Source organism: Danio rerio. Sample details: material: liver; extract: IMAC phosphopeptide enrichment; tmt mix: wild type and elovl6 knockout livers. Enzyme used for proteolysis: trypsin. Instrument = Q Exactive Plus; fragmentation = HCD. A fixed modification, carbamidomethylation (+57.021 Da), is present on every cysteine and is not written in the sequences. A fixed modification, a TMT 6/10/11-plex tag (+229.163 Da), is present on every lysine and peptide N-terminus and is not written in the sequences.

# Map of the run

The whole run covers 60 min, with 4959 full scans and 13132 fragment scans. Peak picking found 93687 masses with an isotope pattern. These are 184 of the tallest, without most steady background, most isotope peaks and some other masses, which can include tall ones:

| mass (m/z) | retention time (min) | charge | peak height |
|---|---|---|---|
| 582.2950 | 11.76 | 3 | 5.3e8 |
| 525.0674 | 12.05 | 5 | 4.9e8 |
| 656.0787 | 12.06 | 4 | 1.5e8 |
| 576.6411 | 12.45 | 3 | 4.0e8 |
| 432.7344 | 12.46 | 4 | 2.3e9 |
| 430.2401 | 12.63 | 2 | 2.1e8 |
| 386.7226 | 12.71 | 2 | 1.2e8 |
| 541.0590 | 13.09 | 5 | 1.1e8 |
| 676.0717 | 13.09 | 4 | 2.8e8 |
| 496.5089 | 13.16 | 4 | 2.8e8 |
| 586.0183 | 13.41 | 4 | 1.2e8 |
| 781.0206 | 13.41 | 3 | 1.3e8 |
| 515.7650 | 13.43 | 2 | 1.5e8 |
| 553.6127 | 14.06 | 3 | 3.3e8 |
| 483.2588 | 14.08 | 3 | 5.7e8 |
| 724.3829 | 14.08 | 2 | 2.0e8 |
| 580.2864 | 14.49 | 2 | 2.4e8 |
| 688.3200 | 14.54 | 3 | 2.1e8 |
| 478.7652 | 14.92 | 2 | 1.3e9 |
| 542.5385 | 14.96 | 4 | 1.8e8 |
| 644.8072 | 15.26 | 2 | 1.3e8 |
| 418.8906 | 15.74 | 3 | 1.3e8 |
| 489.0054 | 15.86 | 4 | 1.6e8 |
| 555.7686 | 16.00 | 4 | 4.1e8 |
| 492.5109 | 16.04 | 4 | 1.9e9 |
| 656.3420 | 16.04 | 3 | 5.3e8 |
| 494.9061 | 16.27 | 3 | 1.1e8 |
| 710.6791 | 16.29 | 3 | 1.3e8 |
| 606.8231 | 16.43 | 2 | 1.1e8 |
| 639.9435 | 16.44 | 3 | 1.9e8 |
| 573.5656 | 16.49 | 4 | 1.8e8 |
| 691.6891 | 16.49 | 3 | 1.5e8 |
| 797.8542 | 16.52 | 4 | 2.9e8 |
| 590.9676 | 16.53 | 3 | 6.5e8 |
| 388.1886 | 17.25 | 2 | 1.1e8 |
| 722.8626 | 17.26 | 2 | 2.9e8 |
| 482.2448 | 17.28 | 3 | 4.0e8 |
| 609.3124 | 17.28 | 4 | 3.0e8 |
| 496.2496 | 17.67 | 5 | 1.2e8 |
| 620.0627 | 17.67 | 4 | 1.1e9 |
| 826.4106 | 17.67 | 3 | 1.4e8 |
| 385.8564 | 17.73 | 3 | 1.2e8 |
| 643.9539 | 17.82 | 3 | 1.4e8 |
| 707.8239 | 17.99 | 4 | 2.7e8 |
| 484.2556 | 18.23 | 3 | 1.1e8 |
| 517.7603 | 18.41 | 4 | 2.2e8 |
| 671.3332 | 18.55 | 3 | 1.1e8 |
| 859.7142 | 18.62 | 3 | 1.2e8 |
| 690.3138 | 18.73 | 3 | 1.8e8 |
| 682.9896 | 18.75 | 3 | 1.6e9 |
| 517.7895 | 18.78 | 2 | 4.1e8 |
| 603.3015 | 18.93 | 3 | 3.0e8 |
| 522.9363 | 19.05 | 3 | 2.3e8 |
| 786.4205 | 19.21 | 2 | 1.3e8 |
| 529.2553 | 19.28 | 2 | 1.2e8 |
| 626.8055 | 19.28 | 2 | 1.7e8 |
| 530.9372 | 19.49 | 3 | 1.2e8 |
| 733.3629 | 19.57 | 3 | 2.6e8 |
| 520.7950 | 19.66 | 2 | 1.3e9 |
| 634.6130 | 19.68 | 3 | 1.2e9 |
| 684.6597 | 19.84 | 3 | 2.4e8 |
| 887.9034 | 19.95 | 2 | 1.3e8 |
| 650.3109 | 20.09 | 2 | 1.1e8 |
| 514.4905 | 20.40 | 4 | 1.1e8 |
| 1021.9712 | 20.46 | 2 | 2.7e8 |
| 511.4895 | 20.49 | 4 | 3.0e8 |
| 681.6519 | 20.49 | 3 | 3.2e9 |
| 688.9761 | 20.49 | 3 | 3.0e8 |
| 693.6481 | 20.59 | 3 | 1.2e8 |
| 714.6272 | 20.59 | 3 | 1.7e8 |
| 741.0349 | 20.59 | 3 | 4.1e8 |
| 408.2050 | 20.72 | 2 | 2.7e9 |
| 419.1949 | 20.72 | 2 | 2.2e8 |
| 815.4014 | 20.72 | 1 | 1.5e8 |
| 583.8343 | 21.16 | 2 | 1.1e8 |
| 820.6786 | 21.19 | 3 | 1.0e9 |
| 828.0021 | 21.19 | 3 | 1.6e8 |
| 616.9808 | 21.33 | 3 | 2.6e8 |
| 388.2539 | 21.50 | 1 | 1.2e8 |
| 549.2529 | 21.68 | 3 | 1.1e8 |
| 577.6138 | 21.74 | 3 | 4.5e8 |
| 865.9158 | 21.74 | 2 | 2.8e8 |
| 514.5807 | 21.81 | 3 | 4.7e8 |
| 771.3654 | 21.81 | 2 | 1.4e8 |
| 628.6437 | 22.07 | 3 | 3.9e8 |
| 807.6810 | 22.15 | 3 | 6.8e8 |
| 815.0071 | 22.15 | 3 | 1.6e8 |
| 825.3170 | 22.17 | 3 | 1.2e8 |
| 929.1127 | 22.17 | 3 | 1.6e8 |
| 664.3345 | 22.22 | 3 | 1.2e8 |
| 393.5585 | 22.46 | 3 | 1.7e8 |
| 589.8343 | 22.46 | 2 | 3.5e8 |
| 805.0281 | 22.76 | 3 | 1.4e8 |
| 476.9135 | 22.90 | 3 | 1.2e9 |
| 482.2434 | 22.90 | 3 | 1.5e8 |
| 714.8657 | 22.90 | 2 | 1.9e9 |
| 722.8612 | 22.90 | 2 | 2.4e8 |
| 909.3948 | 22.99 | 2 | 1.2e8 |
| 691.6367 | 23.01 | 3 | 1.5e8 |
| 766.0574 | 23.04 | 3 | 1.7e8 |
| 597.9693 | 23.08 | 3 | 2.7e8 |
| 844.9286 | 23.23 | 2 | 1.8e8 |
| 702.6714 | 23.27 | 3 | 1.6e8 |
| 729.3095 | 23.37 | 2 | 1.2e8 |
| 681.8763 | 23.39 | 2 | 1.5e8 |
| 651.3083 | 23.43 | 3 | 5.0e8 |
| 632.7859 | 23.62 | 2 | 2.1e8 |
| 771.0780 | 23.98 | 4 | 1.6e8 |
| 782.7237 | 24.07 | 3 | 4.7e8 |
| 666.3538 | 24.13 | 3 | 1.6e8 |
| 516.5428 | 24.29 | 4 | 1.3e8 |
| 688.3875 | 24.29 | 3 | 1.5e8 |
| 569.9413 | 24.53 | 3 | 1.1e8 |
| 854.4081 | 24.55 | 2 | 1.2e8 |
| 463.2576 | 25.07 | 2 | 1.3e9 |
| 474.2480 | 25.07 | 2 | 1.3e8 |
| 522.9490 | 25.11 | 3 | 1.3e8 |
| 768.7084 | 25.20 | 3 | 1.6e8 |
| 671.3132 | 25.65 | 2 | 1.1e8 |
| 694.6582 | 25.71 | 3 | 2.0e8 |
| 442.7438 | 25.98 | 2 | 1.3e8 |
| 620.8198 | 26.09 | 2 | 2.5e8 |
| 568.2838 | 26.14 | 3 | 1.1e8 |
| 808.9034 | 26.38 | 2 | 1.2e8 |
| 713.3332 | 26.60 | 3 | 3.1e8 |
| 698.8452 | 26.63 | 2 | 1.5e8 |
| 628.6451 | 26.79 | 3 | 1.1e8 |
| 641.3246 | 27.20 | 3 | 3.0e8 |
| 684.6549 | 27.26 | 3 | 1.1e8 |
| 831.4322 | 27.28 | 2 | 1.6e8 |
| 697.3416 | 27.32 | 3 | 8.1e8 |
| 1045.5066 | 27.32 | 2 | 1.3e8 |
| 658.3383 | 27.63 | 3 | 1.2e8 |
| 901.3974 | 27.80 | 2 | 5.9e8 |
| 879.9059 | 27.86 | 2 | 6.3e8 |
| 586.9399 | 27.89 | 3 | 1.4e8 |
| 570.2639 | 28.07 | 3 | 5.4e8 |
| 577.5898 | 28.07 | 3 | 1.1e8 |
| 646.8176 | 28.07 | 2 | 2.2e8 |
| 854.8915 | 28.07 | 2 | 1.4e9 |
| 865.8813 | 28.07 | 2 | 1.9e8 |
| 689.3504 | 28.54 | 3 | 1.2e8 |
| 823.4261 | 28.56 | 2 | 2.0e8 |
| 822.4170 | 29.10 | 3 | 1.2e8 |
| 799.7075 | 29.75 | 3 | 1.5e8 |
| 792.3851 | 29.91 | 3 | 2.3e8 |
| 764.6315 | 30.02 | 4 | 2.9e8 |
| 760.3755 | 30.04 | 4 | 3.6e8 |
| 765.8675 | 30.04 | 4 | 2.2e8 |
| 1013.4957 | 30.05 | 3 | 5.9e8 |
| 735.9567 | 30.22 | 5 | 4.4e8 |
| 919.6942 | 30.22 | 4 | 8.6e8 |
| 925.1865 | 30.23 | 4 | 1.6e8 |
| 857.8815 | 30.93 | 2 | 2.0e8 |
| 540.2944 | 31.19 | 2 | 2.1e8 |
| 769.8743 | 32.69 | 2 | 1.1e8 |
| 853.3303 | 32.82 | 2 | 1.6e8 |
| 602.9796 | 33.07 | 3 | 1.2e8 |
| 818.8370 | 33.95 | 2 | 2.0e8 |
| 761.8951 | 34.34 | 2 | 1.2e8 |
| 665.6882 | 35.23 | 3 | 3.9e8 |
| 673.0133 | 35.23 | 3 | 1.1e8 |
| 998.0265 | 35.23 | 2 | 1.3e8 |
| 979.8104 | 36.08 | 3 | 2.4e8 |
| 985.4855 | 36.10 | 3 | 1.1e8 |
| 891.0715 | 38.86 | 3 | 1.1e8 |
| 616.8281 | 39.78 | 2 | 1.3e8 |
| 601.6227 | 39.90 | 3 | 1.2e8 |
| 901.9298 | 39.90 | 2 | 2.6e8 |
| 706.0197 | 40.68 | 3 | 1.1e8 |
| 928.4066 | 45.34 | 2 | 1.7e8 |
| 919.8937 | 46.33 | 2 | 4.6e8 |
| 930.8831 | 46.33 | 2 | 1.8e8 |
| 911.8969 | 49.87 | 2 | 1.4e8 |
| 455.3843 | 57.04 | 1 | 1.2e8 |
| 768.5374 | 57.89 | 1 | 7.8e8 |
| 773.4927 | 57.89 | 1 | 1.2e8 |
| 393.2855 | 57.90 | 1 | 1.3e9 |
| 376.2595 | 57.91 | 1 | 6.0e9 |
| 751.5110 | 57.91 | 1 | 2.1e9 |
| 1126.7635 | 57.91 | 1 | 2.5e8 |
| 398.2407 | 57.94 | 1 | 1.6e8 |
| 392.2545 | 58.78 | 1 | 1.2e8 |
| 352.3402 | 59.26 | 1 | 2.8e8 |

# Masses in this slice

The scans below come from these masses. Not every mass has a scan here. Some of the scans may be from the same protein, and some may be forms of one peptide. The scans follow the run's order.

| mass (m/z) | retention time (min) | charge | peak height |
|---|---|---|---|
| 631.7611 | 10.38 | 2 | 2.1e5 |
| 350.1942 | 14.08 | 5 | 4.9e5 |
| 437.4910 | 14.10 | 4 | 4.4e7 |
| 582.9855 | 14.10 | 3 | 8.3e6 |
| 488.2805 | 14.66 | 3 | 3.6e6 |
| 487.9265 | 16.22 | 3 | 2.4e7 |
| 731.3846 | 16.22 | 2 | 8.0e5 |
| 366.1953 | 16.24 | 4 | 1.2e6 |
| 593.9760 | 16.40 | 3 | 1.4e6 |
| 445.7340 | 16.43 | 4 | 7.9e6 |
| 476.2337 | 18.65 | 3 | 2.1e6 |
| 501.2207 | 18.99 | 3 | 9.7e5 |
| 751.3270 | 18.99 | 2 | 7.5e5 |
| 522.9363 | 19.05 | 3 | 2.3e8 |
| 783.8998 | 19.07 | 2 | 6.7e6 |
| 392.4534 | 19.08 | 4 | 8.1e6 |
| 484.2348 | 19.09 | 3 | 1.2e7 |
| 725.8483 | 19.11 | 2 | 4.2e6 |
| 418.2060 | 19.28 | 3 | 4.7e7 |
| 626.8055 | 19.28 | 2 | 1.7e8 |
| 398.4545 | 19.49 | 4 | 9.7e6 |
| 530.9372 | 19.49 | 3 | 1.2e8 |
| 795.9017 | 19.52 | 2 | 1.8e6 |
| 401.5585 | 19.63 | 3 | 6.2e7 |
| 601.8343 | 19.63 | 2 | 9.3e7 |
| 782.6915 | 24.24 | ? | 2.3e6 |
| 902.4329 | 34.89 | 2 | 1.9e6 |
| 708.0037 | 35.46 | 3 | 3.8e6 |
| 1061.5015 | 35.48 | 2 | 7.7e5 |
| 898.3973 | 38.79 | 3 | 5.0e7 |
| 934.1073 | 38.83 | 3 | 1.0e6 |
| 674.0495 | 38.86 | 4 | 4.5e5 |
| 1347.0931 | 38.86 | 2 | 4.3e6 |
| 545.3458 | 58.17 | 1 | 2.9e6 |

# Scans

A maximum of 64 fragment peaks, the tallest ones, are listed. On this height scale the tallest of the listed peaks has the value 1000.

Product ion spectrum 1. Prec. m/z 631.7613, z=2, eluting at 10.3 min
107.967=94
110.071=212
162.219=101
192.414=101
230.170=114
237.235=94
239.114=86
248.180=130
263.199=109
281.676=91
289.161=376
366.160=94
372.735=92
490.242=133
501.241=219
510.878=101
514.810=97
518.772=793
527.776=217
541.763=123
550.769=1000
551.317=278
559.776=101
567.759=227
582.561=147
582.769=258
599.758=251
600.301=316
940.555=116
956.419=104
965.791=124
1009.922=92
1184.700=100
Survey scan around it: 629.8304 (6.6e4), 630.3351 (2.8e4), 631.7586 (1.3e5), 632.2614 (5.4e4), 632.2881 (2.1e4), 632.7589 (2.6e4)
Explained peaks:
whole tag 230.170
y3 289.161
y5 501.241
precursor-H3PO4^2 582.769
precursor-CH4SO^2 599.758
Peptide matches: {"M[Oxidation]AM[Oxidation]S[Phospho]PDGGR": "90%"}

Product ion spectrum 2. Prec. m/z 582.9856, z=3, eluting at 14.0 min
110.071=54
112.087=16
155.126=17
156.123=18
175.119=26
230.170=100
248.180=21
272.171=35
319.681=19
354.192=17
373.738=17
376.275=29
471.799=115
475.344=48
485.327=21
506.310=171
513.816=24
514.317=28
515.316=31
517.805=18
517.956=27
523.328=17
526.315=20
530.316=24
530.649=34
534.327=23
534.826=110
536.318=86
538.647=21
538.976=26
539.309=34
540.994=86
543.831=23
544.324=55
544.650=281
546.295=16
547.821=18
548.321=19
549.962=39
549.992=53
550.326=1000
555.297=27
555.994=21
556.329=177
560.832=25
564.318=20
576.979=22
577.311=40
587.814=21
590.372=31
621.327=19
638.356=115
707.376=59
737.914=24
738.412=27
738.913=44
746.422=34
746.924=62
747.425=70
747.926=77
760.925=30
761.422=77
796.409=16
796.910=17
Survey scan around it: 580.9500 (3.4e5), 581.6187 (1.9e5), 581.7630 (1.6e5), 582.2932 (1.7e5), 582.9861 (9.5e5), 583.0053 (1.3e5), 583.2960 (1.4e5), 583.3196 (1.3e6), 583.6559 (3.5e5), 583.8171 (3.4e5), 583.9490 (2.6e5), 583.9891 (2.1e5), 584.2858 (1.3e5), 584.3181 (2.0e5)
Explained peaks:
immonium H 110.071
immonium R-NH3 112.087
whole tag 230.170
b3^2 319.681
b4-H3PO4^2 354.192
y4^2 373.738
y1 376.275
y6^2 471.799
y2 475.344
b2 523.328
y7-H2O^2 546.295
precursor-H3PO4^3 550.326
y7^2 555.297
precursor-H2O^3 576.979
precursor-NH3^3 577.311
b8-H3PO4^2 587.814
y3 590.372
b3-NH3 621.327
b3 638.356
b4-H3PO4 707.376
Peptide matches: {"HRDS[Phospho]PVRDVK": "99%"}

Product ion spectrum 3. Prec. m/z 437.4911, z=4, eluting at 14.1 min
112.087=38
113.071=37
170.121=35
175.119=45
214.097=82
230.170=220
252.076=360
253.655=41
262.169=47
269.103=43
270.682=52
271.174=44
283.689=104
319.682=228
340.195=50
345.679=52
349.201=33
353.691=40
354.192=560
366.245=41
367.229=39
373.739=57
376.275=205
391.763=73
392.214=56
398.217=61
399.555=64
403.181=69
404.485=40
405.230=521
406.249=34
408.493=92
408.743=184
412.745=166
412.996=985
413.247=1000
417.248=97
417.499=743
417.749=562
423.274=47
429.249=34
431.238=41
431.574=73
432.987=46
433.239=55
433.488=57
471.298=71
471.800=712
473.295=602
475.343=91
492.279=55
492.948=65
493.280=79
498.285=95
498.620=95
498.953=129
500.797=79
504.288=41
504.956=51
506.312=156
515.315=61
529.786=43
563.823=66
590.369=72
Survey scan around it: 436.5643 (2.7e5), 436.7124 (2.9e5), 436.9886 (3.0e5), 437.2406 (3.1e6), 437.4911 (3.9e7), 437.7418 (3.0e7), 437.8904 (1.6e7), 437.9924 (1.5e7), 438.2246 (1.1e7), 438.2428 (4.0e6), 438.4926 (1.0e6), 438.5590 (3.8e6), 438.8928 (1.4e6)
The same neutral mass as scan 2, in a different charge state and at about the same time. Shared peaks include scan 2's b3^2, y1, y2, y3, y4^2 and y6^2.
Explained peaks:
immonium R-NH3 112.087
whole tag 230.170
b2-NH3^2 253.655
b2^2 262.169
b3^2 319.682
b4-H3PO4^2 354.192
b1 367.229
y4^2 373.739
y1 376.275
b4^2 403.181
precursor-H3PO4^4 412.996
precursor-H3PO4^4+i 413.247
y5^2 423.274
precursor-H2O^4 432.987
precursor-H2O^4+i 433.239
precursor-H2O^4+2i 433.488
y6^2 471.800
y2 475.343
y8-H3PO4^2 563.823
y3 590.369
Peptide matches: {"HRDS[Phospho]PVRDVK": "99%"}

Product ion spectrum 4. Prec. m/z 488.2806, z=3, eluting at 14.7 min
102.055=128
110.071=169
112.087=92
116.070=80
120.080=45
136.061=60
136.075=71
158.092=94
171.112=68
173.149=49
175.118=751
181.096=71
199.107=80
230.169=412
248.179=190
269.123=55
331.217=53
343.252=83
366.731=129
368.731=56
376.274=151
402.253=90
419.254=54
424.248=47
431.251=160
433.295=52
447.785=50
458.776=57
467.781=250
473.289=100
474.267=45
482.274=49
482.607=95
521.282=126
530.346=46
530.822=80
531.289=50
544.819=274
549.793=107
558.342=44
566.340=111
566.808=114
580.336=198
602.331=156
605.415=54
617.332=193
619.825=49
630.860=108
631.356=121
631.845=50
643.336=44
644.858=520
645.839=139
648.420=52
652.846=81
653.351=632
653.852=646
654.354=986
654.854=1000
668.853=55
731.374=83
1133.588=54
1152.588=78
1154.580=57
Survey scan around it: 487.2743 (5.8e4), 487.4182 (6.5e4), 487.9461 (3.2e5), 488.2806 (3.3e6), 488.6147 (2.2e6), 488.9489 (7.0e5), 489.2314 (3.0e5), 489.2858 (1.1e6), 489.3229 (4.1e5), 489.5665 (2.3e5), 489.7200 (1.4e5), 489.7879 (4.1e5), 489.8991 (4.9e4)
Explained peaks:
immonium E 102.055
immonium R-NH3 112.087
y1-NH3 158.092
y1 175.118
whole tag 230.169
b1 331.217
y4^2 366.731
b2 402.253
y5^2 431.251
b3 473.289
precursor-H2O^3 482.274
precursor-NH3^3 482.607
y7^2 531.289
b6^2 544.819
int EKA 558.342
y8^2 566.808
b7^2 580.336
b4 602.331
b8^2 644.858
b5 731.374
Peptide matches: {"TAAEEKAER": "99%"}

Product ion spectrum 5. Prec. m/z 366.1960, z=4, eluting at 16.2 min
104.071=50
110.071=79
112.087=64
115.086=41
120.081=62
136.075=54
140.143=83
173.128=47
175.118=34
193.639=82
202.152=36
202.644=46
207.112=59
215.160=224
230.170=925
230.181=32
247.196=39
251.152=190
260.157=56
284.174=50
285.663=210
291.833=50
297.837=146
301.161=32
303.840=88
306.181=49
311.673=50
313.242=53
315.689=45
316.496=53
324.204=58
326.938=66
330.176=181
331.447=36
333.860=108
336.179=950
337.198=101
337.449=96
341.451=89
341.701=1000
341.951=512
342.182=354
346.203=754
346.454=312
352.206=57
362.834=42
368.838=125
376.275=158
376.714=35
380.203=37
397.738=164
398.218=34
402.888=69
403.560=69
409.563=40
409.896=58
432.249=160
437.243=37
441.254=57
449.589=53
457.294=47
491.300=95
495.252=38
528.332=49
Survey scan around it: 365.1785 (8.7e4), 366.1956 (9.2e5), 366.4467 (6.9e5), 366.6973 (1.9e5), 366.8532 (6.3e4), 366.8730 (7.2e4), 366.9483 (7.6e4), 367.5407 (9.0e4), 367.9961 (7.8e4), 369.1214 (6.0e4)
Explained peaks:
immonium R-NH3 112.087
immonium F 120.081
b1^2 193.639
whole tag 230.170
b2^2 251.152
b3-H3PO4^2 285.663
y3-NH3^2 315.689
y3^2 324.204
precursor-H3PO4^4 341.701
precursor-H3PO4^4+i 341.951
b6^3 362.834
y1 376.275
y4^2 397.738
y5-H3PO4^2 432.249
b5-H3PO4^2 437.243
y2 491.300
Peptide matches: {"RDS[Phospho]FRDK": "90%"}

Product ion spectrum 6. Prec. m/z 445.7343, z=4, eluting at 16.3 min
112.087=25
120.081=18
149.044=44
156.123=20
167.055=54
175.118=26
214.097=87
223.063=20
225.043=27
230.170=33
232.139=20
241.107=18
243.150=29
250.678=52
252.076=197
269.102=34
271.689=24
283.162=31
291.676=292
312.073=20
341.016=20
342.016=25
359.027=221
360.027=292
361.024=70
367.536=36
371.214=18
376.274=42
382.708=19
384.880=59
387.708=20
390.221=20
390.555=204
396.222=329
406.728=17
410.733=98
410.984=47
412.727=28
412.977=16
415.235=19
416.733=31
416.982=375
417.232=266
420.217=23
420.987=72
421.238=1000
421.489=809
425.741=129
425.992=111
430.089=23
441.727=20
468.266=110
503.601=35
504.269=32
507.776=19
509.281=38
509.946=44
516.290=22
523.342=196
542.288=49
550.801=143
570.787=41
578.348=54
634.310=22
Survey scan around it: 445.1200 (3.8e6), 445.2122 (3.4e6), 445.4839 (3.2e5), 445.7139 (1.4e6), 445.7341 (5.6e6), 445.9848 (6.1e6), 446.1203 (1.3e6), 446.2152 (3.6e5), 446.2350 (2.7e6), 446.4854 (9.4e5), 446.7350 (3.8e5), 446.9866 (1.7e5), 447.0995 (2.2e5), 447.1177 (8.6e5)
Explained peaks:
immonium R-NH3 112.087
immonium F 120.081
y1 175.118
whole tag 230.170
y2 232.139
y4^2 243.150
b2^2 271.689
y5-NH3^2 283.162
y5^2 291.676
y3-NH3 371.214
y8-H3PO4^2 420.217
precursor-H3PO4^4 421.238
precursor-H3PO4^4+i 421.489
y4-NH3 468.266
b7-NH3^2 507.776
b7^2 516.290
b8-H3PO4^2 550.801
y11-H3PO4^2 570.787
Peptide matches: {"RRPGFMGS[Phospho]PPRGR": "99%"}

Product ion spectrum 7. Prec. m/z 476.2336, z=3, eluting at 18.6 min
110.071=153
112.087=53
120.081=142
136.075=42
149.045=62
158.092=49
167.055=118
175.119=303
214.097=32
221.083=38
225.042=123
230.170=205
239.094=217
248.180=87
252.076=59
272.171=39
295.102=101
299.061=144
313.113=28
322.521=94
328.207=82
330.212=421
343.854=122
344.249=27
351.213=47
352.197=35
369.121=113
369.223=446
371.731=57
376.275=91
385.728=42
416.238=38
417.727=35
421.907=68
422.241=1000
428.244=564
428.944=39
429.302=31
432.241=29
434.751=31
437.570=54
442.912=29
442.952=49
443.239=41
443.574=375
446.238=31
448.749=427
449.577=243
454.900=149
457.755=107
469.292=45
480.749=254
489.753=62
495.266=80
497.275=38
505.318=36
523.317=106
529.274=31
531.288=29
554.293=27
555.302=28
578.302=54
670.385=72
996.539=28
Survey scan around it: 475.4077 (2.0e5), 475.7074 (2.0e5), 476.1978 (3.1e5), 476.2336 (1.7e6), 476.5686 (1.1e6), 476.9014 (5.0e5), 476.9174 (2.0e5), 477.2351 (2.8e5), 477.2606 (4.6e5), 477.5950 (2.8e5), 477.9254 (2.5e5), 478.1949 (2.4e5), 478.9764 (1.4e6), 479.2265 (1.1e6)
Explained peaks:
immonium R-NH3 112.087
immonium F 120.081
y1-NH3 158.092
y1 175.119
whole tag 230.170
y2 272.171
y3-H2O 351.213
y3-NH3 352.197
y3 369.223
b5^2 417.727
precursor-H3PO4^3 443.574
b6^2 446.238
precursor-CH4SO^3 454.900
b7-H3PO4^2 480.749
y5-H3PO4 495.266
b3-NH3 523.317
b8-H3PO4^2 529.274
b4-NH3 670.385
Peptide matches: {"RPGFM[Oxidation]GS[Phospho]PPR": "99%"}

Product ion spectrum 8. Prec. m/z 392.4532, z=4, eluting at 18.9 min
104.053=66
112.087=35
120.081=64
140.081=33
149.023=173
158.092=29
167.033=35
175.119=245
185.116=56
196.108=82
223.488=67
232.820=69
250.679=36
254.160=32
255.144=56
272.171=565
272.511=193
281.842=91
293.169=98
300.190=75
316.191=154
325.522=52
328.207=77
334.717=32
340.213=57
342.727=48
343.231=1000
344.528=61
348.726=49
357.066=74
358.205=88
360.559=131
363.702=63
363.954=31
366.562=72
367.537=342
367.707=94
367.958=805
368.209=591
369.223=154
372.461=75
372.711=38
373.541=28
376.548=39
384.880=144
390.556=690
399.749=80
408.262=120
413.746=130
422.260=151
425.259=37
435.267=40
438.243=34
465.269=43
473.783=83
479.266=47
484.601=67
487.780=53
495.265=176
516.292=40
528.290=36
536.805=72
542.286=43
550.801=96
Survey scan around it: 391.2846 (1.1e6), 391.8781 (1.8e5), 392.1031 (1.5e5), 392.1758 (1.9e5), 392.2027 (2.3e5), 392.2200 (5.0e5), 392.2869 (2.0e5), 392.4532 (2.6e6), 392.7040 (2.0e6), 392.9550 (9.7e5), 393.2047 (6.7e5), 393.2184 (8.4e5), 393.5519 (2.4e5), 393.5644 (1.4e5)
Against scan 6, the neutral mass is about 213.12 Da lighter. Recurring here: that scan's b7^2 and y1. Shifted by that mass, divided by the ion's charge: that scan's y5^2 to 185.116 (y3^2 here).
Explained peaks:
immonium M 104.053
immonium R-NH3 112.087
immonium F 120.081
y1-NH3 158.092
y1 175.119
y3^2 185.116
b4^3 232.820
y2-H2O 254.160
y2-NH3 255.144
y2 272.171
b5^3 281.842
b6^3 325.522
b4-NH3^2 340.213
b7^3 344.528
b4^2 348.726
precursor-H3PO4^4 367.958
precursor-H3PO4^4+i 368.209
y3 369.223
b5-NH3^2 413.746
b5^2 422.260
y4-H3PO4 438.243
b6-NH3^2 479.266
b6^2 487.780
y5-H3PO4 495.265
b7^2 516.292
b8-H3PO4^2 550.801
Peptide matches: {"RRPGFMGS[Phospho]PPR": "99%"}

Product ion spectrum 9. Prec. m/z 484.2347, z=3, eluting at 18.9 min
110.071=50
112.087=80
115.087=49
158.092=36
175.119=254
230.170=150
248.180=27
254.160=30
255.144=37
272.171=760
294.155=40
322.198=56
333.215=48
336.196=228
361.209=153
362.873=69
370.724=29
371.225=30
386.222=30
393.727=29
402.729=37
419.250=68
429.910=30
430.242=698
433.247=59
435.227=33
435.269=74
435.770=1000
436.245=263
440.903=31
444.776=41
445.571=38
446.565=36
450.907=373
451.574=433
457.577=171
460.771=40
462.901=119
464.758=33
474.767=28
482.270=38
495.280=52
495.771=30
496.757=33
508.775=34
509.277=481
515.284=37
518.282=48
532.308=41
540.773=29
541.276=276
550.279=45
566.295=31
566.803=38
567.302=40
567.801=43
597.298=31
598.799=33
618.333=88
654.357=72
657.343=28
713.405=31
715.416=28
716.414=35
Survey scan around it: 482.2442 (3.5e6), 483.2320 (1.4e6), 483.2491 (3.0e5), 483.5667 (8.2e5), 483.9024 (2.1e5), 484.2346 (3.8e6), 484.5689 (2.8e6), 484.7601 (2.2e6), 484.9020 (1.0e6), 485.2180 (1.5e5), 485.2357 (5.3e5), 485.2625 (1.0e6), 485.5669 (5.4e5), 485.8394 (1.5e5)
Explained peaks:
immonium R-NH3 112.087
y1-NH3 158.092
y1 175.119
whole tag 230.170
y2-H2O 254.160
y2-NH3 255.144
y2 272.171
a1 333.215
b4^2 336.196
b1 361.209
b6^2 433.247
precursor-H3PO4^3 451.574
precursor-CH4SO^3 462.901
y9-H3PO4^2 496.757
b3 515.284
b8-H3PO4^2 541.276
b4-NH3 654.357
Peptide matches: {"MPGRPPM[Oxidation]S[Phospho]PR": "99%"}

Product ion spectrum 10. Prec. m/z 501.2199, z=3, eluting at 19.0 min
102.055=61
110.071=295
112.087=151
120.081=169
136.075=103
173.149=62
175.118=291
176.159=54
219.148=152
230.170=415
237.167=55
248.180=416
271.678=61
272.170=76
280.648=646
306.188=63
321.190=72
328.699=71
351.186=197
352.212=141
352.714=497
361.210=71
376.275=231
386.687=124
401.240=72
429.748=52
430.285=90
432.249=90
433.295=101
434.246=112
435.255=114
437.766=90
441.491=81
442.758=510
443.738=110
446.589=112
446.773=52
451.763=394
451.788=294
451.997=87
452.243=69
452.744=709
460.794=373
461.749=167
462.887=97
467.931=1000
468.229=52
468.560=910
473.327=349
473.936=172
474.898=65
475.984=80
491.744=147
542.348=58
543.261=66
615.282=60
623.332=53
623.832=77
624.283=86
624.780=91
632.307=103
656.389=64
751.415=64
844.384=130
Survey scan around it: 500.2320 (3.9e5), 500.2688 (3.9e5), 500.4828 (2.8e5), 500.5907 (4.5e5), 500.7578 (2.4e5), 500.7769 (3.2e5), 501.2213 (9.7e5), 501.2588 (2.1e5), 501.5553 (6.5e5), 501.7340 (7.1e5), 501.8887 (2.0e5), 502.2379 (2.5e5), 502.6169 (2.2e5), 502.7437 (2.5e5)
Explained peaks:
immonium R-NH3 112.087
y1 175.118
whole tag 230.170
y5^2 280.648
b1 361.210
y7^2 386.687
b2 432.249
precursor-H3PO4^3 468.560
y5-NH3 543.261
b10-H3PO4^2 615.282
b4-H3PO4 632.307
b6-H3PO4 844.384
Peptide matches: {"MAMS[Phospho]PDGGRDR": "95%"}

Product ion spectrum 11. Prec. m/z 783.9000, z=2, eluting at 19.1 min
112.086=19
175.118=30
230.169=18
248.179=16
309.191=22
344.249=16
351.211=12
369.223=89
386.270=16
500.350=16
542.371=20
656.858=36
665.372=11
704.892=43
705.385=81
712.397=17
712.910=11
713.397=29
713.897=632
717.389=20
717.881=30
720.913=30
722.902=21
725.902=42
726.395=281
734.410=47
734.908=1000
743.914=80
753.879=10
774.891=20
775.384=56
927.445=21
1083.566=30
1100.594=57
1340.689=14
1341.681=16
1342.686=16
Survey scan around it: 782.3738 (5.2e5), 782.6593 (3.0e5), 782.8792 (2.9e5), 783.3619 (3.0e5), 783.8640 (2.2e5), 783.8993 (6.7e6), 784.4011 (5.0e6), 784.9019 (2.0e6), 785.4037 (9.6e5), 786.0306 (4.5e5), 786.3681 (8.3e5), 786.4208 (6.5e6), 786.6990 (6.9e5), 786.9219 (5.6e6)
Explained peaks:
immonium R-NH3 112.086
y1 175.118
whole tag 230.169
y3-H2O 351.211
y3 369.223
b1 386.270
b2 542.371
precursor-H3PO4^2 734.908
precursor-H2O^2 774.891
precursor-NH3^2 775.384
y9-H3PO4 927.445
y10-H3PO4 1083.566
b8-H3PO4 1100.594
Peptide matches: {"RRPGFMGS[Phospho]PPR": "90%"}

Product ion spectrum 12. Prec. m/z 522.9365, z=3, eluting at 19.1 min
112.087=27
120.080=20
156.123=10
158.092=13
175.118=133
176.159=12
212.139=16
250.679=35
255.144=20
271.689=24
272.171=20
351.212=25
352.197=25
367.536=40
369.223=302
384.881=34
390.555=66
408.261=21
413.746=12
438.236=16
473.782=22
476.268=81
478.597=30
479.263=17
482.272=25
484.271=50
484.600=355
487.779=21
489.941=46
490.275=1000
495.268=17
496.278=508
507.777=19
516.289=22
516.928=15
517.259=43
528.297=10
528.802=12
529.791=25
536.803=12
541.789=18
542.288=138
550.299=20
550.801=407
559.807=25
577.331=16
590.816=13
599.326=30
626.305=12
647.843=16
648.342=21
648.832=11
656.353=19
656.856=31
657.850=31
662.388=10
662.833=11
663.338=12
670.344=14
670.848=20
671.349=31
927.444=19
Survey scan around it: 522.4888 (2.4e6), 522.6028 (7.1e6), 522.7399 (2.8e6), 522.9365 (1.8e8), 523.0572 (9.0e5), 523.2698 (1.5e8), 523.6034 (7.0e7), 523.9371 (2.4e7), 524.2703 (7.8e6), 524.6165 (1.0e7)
Same neutral mass as scan 8, in a different charge state and at about the same time. Shared peaks include that scan's b6^2, b7^2, y1, y2 and y3.
Explained peaks:
immonium R-NH3 112.087
immonium F 120.080
y1-NH3 158.092
y1 175.118
y2-NH3 255.144
b2^2 271.689
y2 272.171
y3-H2O 351.212
y3-NH3 352.197
y3 369.223
b5-NH3^2 413.746
b6-NH3^2 479.263
b6^2 487.779
precursor-H3PO4^3 490.275
y5-H3PO4 495.268
b7-NH3^2 507.777
b7^2 516.289
precursor-H2O^3 516.928
precursor-NH3^3 517.259
b8-H3PO4^2 550.801
b9-H3PO4^2 599.326
y6-H3PO4 626.305
y9-H3PO4 927.444
Peptide matches: {"RRPGFMGS[Phospho]PPR": "99%"}

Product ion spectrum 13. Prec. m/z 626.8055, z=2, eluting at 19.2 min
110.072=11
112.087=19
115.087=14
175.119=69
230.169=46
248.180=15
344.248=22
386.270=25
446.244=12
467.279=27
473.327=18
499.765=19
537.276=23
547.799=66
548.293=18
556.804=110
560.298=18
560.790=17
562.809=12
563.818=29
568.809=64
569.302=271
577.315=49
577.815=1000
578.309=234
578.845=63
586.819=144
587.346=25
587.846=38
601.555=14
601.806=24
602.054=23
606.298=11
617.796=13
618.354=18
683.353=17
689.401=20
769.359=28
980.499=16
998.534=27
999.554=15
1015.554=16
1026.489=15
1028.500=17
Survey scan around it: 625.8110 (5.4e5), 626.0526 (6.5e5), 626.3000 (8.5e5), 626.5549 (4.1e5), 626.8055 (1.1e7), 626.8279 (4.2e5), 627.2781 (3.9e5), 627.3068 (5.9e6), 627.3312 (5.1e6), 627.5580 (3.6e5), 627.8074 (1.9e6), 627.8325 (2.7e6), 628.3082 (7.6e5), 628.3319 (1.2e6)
Explained peaks:
immonium R-NH3 112.087
y1 175.119
whole tag 230.169
b1 386.270
y4 537.276
precursor-H3PO4^2 577.815
y5-H3PO4 606.298
precursor-H2O^2 617.796
b3-H3PO4 618.354
y6-H3PO4 769.359
b6-H3PO4 980.499
Peptide matches: {"RYS[Phospho]FSQR": "90%"}

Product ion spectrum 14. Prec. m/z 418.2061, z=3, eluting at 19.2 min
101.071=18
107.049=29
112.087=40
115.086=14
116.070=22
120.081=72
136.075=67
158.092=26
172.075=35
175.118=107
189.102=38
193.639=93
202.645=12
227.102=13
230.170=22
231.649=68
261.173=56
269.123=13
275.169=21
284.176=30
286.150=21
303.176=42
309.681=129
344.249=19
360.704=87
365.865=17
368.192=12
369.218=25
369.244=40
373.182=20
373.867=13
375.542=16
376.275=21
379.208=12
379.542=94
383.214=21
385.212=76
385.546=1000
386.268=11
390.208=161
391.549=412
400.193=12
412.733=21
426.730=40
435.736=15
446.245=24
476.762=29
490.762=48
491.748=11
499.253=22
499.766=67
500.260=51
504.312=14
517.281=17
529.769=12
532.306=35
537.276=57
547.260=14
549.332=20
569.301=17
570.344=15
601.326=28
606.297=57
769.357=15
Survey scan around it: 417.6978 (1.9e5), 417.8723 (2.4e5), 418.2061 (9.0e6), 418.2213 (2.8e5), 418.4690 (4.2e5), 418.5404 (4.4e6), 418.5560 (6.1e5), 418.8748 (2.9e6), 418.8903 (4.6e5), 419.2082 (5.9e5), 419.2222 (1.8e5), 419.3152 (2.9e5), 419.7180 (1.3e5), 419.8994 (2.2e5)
Same neutral mass as scan 13, in a different charge state and at about the same time. Shared peaks include that scan's b1, y1 and y4.
Explained peaks:
immonium Q 101.071
immonium R-NH3 112.087
immonium F 120.081
immonium Y 136.075
y1-NH3 158.092
y1 175.118
b1^2 193.639
whole tag 230.170
b2^2 275.169
y2-NH3 286.150
y2 303.176
b3-H3PO4^2 309.681
y3-NH3 373.182
b4-H3PO4^2 383.214
precursor-H3PO4^3 385.546
b1 386.268
y3 390.208
b5-H3PO4^2 426.730
b6-H3PO4^2 490.762
b2-NH3 532.306
y4 537.276
b2 549.332
y5-H3PO4 606.297
y6-H3PO4 769.357
Peptide matches: {"RYS[Phospho]FSQR": "99%"}

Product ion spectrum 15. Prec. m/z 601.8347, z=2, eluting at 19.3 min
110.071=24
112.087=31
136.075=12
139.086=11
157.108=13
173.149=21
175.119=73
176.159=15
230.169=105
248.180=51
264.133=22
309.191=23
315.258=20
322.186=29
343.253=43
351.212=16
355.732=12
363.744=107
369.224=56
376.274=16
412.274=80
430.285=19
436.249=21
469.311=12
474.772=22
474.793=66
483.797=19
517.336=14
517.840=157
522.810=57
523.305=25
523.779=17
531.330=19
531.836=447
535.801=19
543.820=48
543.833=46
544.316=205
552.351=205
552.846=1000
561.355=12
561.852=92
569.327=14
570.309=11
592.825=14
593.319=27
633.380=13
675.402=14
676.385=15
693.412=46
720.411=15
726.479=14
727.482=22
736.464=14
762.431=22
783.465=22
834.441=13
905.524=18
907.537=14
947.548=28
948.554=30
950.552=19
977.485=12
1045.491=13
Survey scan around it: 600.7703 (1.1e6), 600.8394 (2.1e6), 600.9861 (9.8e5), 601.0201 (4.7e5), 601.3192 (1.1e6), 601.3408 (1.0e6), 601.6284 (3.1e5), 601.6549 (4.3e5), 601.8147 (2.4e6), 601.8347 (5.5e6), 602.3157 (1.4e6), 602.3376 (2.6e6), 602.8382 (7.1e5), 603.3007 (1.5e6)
Explained peaks:
immonium R-NH3 112.087
y1-H2O 157.108
y1 175.119
whole tag 230.169
a1 315.258
b1 343.253
y3-H2O 351.212
y3 369.224
b2-H3PO4 412.274
precursor-H3PO4^2 552.846
precursor-H2O^2 592.825
precursor-NH3^2 593.319
y6-NH3 676.385
y6 693.412
b5-H3PO4 736.464
y7-H3PO4 762.431
b5 834.441
Peptide matches: {"LS[Phospho]PARPPR": "95%"}

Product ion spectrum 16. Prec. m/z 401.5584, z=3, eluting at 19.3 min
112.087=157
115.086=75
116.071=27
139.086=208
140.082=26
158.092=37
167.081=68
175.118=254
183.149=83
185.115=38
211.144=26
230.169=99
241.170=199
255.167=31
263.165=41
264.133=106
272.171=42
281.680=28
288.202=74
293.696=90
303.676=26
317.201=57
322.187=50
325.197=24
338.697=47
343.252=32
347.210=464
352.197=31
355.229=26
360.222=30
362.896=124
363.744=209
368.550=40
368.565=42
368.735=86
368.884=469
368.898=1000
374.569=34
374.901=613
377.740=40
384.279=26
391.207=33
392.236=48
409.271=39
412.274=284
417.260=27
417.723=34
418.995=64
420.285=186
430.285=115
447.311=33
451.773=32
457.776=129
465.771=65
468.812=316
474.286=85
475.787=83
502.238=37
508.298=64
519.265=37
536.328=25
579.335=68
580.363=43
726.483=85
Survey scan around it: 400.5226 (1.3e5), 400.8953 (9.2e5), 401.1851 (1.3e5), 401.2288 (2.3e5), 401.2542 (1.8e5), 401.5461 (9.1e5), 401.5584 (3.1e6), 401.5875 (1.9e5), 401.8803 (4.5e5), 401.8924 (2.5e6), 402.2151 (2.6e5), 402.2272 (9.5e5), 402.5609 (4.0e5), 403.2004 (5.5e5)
Explained peaks:
immonium R-NH3 112.087
y1-NH3 158.092
y1 175.118
y3^2 185.115
whole tag 230.169
y4^2 263.165
y2 272.171
int PAR 325.197
y6-NH3^2 338.697
b1 343.252
y6^2 347.210
y3-NH3 352.197
b5-H3PO4^2 368.735
precursor-H3PO4^3 368.898
b2-H3PO4 412.274
b6-H3PO4^2 417.260
b5^2 417.723
y4-NH3 508.298
y5-NH3 579.335
b4-H3PO4 580.363
Peptide matches: {"LS[Phospho]PARPPR": "99%"}

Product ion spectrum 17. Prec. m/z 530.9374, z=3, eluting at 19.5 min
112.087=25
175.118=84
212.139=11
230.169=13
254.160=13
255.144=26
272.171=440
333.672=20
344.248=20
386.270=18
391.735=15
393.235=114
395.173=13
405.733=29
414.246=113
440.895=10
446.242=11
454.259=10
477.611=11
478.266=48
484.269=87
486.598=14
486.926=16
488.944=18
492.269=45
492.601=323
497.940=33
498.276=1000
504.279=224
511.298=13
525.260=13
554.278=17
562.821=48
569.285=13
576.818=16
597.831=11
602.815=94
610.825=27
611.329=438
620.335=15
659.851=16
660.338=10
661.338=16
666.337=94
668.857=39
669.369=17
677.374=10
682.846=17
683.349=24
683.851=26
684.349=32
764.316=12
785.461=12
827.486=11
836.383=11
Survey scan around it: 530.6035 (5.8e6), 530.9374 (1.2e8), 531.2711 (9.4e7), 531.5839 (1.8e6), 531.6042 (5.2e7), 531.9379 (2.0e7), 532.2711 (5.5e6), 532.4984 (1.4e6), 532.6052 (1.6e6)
Explained peaks:
immonium R-NH3 112.087
y1 175.118
whole tag 230.169
y2-H2O 254.160
y2-NH3 255.144
y2 272.171
y6-H3PO4^2 333.672
b1 386.270
b5-NH3^2 405.733
b5^2 414.246
b6-NH3^2 454.259
precursor-H3PO4^3 498.276
b7^2 511.298
precursor-NH3^3 525.260
y10-H3PO4^2 554.278
y5-H3PO4 569.285
b8^2 576.818
b9-H3PO4^2 611.329
b10-H3PO4^2 659.851
y6-H3PO4 666.337
y6 764.316
b5 827.486
Peptide matches: {"RMPGRPPMS[Phospho]PR": "99%"}

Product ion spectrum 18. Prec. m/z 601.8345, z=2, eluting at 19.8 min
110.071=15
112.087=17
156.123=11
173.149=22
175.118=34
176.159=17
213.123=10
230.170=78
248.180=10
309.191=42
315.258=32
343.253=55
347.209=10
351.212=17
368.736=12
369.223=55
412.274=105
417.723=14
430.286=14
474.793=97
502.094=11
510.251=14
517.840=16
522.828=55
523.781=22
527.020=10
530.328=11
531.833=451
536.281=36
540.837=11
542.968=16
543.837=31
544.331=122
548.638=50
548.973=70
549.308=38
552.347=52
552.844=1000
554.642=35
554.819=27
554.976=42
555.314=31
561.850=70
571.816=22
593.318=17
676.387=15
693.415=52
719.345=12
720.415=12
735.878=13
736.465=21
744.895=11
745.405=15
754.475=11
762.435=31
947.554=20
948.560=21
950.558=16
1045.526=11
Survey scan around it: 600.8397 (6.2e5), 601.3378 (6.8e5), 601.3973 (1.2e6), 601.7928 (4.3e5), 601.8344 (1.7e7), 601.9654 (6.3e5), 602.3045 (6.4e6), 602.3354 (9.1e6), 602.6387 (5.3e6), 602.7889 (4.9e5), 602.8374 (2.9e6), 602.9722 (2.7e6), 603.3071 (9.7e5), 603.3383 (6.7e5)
The same precursor as scan 15. Recurring here: that scan's b1, y1, y3 and y6.
Explained peaks:
immonium R-NH3 112.087
y1 175.118
whole tag 230.170
a1 315.258
b1 343.253
y6^2 347.209
y3-H2O 351.212
b5-H3PO4^2 368.736
y3 369.223
b2-H3PO4 412.274
b5^2 417.723
b2 510.251
precursor-H3PO4^2 552.844
precursor-NH3^2 593.318
y6-NH3 676.387
y6 693.415
b5-H3PO4 736.465
y7-H3PO4 762.435
Peptide matches: {"LS[Phospho]PARPPR": "90%"}

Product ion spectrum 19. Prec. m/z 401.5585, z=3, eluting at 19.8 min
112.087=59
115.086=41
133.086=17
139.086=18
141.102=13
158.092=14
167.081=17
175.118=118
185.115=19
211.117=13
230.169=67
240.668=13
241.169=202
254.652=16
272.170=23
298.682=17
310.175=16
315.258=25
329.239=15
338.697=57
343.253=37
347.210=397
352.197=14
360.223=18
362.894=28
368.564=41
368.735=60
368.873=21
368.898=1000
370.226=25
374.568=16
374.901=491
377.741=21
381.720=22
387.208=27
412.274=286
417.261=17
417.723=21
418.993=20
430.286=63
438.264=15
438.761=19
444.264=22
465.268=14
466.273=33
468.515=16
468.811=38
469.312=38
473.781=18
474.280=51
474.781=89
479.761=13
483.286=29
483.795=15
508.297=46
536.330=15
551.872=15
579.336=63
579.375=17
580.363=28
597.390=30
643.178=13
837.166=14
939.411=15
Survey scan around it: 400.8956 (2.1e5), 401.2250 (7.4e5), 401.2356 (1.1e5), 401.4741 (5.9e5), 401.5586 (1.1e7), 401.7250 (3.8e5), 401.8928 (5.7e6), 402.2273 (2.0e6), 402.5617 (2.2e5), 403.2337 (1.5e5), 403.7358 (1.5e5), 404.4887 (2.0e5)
Same precursor as scan 16. Recurring here: scan 16's b1, b5^2, y1, y2, y3^2 and y6^2.
Explained peaks:
immonium R-NH3 112.087
y1-NH3 158.092
y1 175.118
y3^2 185.115
whole tag 230.169
y4-NH3^2 254.652
y2 272.170
y5^2 298.682
a1 315.258
y6-NH3^2 338.697
b1 343.253
y6^2 347.210
y3-NH3 352.197
b5-H3PO4^2 368.735
precursor-H3PO4^3 368.898
y7-H3PO4^2 381.720
b2-H3PO4 412.274
b6-H3PO4^2 417.261
b5^2 417.723
y4-NH3 508.297
y5-NH3 579.336
b4-H3PO4 580.363
Peptide matches: {"LS[Phospho]PARPPR": "99%"}

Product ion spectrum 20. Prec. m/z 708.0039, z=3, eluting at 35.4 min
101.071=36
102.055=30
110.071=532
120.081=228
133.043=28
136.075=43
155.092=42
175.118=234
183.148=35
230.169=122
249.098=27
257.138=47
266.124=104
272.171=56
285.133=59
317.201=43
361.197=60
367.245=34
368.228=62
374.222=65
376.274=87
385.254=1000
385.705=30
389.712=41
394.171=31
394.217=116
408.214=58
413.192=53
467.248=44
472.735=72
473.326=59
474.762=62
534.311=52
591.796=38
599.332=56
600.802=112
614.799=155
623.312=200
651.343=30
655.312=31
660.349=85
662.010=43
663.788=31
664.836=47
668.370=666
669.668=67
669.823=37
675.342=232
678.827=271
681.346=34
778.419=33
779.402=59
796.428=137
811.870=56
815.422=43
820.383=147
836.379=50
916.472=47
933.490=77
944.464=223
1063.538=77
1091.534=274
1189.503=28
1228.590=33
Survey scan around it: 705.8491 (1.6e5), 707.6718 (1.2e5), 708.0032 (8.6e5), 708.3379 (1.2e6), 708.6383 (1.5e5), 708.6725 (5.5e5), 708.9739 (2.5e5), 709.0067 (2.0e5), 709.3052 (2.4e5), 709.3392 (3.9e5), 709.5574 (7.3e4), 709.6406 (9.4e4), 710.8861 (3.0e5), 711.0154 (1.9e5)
Explained peaks:
immonium Q 101.071
immonium E 102.055
immonium H 110.071
immonium F 120.081
y1 175.118
whole tag 230.169
int FH-CO 257.138
int HQ 266.124
int FH 285.133
b1 317.201
y3-H2O 367.245
y3-NH3 368.228
b2 374.222
y3 385.254
y7-H2O^2 389.712
int FHQ 413.192
y8^2 467.248
b4 599.332
b9-H3PO4^2 614.799
y6-NH3 651.343
b9^2 663.788
y6 668.370
precursor-H3PO4^3 675.342
y7-H2O 778.419
y7-NH3 779.402
y7 796.428
b6-H3PO4 815.422
b13-H3PO4^2 820.383
y8 933.490
b7-H3PO4 944.464
b8-H3PO4 1091.534
b8 1189.503
b9-H3PO4 1228.590
Peptide matches: {"SGPQS[Phospho]FEFHQPADPIR": "99%"}

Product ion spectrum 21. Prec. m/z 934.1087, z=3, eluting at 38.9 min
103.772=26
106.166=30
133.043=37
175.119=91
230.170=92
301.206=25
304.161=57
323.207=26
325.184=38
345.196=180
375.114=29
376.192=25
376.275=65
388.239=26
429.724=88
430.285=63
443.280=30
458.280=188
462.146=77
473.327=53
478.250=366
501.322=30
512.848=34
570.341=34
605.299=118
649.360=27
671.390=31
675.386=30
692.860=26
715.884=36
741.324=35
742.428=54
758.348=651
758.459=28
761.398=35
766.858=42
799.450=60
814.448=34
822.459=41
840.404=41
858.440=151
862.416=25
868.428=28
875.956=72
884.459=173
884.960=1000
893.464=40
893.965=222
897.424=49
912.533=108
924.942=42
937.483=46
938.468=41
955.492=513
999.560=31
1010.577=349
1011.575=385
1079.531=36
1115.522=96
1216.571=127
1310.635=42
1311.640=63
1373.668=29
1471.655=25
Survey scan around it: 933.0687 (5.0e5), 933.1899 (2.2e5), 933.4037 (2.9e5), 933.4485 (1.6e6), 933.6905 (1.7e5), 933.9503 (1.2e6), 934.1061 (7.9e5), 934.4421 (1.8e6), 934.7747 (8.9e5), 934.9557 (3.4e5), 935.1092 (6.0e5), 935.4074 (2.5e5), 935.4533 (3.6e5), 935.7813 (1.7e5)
Explained peaks:
immonium C(cam) 133.043
y1 175.119
whole tag 230.170
b1 301.206
int GSDD 375.114
y3 376.192
b2 388.239
y8^2 429.724
a3 473.327
y9^2 478.250
b3 501.322
b4-H3PO4 570.341
y5 605.299
b5-H3PO4 671.390
b6-H3PO4 742.428
b7-H3PO4 799.450
b6 840.404
y8 858.440
b7 897.424
b8-H3PO4 912.533
y9-H2O 937.483
y9-NH3 938.468
y9 955.492
b9-H3PO4 999.560
b9-H2O 1079.531
y10 1115.522
y11 1216.571
y12-H2O 1311.640
b13-H3PO4 1373.668
b13 1471.655
Peptide matches: {"ASIS[Phospho]TAGLSGSDDITCPPGVTQSNR": "85%", "ASIST[Phospho]AGLSGSDDITCPPGVTQSNR": "15%"}
The doubt is over which residue is modified.

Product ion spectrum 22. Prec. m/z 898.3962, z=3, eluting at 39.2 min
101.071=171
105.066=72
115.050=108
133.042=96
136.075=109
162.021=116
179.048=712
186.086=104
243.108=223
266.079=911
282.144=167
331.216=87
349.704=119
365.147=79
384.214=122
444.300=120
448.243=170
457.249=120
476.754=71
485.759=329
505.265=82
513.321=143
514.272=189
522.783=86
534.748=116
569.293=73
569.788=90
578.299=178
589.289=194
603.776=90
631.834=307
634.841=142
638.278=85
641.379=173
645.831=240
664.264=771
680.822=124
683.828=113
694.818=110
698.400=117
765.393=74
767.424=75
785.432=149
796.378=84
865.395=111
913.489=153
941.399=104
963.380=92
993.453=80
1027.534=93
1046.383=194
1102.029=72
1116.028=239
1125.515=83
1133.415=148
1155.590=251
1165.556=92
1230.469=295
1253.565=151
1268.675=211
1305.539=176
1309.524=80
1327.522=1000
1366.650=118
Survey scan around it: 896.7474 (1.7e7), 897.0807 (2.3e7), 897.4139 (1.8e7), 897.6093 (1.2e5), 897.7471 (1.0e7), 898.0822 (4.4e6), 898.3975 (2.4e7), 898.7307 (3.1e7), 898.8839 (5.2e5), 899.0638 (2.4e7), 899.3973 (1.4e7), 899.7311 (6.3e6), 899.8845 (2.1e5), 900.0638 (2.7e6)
Explained peaks:
immonium Q 101.071
immonium Y 136.075
y11^2 603.776
b5 765.393
y8 941.399
Peptide matches: {"GSDYIY[Phospho]SYQTPPAS[Phospho]PSNTLSR": "15%", "GSDYIYS[Phospho]YQTPPAS[Phospho]PSNTLSR": "10%", "GSDYIY[Phospho]SYQTPPASPS[Phospho]NTLSR": "5%"}
The doubt is over which residue is modified.

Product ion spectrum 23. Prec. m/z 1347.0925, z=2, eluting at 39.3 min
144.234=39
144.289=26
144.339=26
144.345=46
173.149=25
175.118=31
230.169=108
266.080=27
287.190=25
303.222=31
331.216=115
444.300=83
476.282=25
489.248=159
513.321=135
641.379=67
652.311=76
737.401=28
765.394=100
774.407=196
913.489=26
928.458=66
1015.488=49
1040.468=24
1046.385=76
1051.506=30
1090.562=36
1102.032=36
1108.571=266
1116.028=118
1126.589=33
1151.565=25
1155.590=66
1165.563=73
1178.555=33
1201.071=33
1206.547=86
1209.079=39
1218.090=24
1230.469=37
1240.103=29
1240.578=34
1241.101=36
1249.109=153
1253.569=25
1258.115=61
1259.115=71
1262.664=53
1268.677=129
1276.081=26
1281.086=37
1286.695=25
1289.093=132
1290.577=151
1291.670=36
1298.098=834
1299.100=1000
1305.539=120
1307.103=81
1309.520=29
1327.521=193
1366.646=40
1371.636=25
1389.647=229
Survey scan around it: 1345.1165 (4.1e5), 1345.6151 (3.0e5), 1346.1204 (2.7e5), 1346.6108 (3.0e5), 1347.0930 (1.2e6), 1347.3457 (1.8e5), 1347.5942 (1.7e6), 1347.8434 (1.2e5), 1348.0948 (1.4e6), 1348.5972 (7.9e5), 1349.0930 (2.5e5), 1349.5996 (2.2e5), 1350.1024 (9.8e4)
Explained peaks:
y1 175.118
whole tag 230.169
b1 287.190
y4 476.282
b3 489.248
b4 652.311
a5 737.401
b5 765.394
y7 774.407
b6 928.458
b7 1015.488
y11-H3PO4 1108.571
b8 1178.555
y11 1206.547
precursor-H3PO4^2 1298.098
b10-H3PO4 1389.647
Peptide matches: {"GSDYIYSYQT[Phospho]PPAS[Phospho]PSNTLSR": "98%"}

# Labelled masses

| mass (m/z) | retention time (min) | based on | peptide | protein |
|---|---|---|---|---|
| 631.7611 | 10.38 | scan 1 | M[Oxidation]AM[Oxidation]S[Phospho]PDGGR | zc3h18 |
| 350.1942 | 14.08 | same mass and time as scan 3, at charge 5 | HRDS[Phospho]PVRDVK | snip1 |
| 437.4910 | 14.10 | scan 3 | HRDS[Phospho]PVRDVK | snip1 |
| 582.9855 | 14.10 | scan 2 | HRDS[Phospho]PVRDVK | snip1 |
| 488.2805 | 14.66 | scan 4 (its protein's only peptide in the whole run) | TAAEEKAER | tfip11 (rests on one peptide) |
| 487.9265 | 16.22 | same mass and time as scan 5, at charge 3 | RDS[Phospho]FRDK | zc3h18 |
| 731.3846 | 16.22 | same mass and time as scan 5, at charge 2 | RDS[Phospho]FRDK | zc3h18 |
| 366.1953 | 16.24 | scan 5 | RDS[Phospho]FRDK | zc3h18 |
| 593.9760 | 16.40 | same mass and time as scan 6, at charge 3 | RRPGFMGS[Phospho]PPRGR | zc3h18 |
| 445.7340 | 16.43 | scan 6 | RRPGFMGS[Phospho]PPRGR | zc3h18 |
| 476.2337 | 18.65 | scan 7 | RPGFM[Oxidation]GS[Phospho]PPR | zc3h18 |
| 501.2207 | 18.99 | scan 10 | MAMS[Phospho]PDGGRDR | zc3h18 |
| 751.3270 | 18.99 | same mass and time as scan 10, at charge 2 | MAMS[Phospho]PDGGRDR | zc3h18 |
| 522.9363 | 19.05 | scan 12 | RRPGFMGS[Phospho]PPR | zc3h18 |
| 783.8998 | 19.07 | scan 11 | RRPGFMGS[Phospho]PPR | zc3h18 |
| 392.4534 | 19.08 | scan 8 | RRPGFMGS[Phospho]PPR | zc3h18 |
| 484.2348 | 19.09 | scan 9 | MPGRPPM[Oxidation]S[Phospho]PR | zc3h18 |
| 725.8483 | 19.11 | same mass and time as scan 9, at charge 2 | MPGRPPM[Oxidation]S[Phospho]PR | zc3h18 |
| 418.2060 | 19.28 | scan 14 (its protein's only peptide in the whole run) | RYS[Phospho]FSQR | myo18aa (rests on one peptide) |
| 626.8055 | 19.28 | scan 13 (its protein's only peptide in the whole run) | RYS[Phospho]FSQR | myo18aa (rests on one peptide) |
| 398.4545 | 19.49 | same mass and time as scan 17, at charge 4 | RMPGRPPMS[Phospho]PR | zc3h18 |
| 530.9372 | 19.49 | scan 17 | RMPGRPPMS[Phospho]PR | zc3h18 |
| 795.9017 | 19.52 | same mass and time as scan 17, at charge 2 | RMPGRPPMS[Phospho]PR | zc3h18 |
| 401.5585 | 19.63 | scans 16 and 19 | LS[Phospho]PARPPR | snip1 |
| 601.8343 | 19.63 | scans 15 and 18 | LS[Phospho]PARPPR | snip1 |
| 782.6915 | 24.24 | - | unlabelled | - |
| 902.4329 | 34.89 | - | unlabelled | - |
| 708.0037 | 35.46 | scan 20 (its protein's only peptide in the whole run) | SGPQS[Phospho]FEFHQPADPIR | alkbh3 (rests on one peptide) |
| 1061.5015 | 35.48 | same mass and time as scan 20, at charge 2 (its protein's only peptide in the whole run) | SGPQS[Phospho]FEFHQPADPIR | alkbh3 (rests on one peptide) |
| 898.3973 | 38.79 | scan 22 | GSDYIY[Phospho]SYQTPPAS[Phospho]PSNTLSR (only a guess) | mtss1, if the peptide is right |
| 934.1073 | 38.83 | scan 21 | ASIS[Phospho]TAGLSGSDDITCPPGVTQSNR (site uncertain) | mtss1 |
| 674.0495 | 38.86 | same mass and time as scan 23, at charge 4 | GSDYIYSYQT[Phospho]PPAS[Phospho]PSNTLSR | mtss1 |
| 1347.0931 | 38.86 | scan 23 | GSDYIYSYQT[Phospho]PPAS[Phospho]PSNTLSR | mtss1 |
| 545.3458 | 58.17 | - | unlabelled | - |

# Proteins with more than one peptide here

- Scans 1, 5, 6, 7, 8, 9, 10, 11, 12 and 17: 8 peptides of Zinc finger CCCH domain-containing protein 18 (zc3h18, Q1LUE5). These scans cover residues 279-285, 659-671 and 1037-1058 of its 1148 residues.
- Scans 2, 3, 15, 16, 18 and 19: 2 peptides of Smad nuclear-interacting protein (snip1, Q4V8W8). These scans cover residues 7-16 and 24-31 of its 374 residues.
- Scans 21 and 23: 2 peptides of Protein MTSS 1 isoform X1 (mtss1, A0AB32TQT7). These scans cover residues 249-269 and 540-564 of its 743 residues. Scan 22 may belong here too.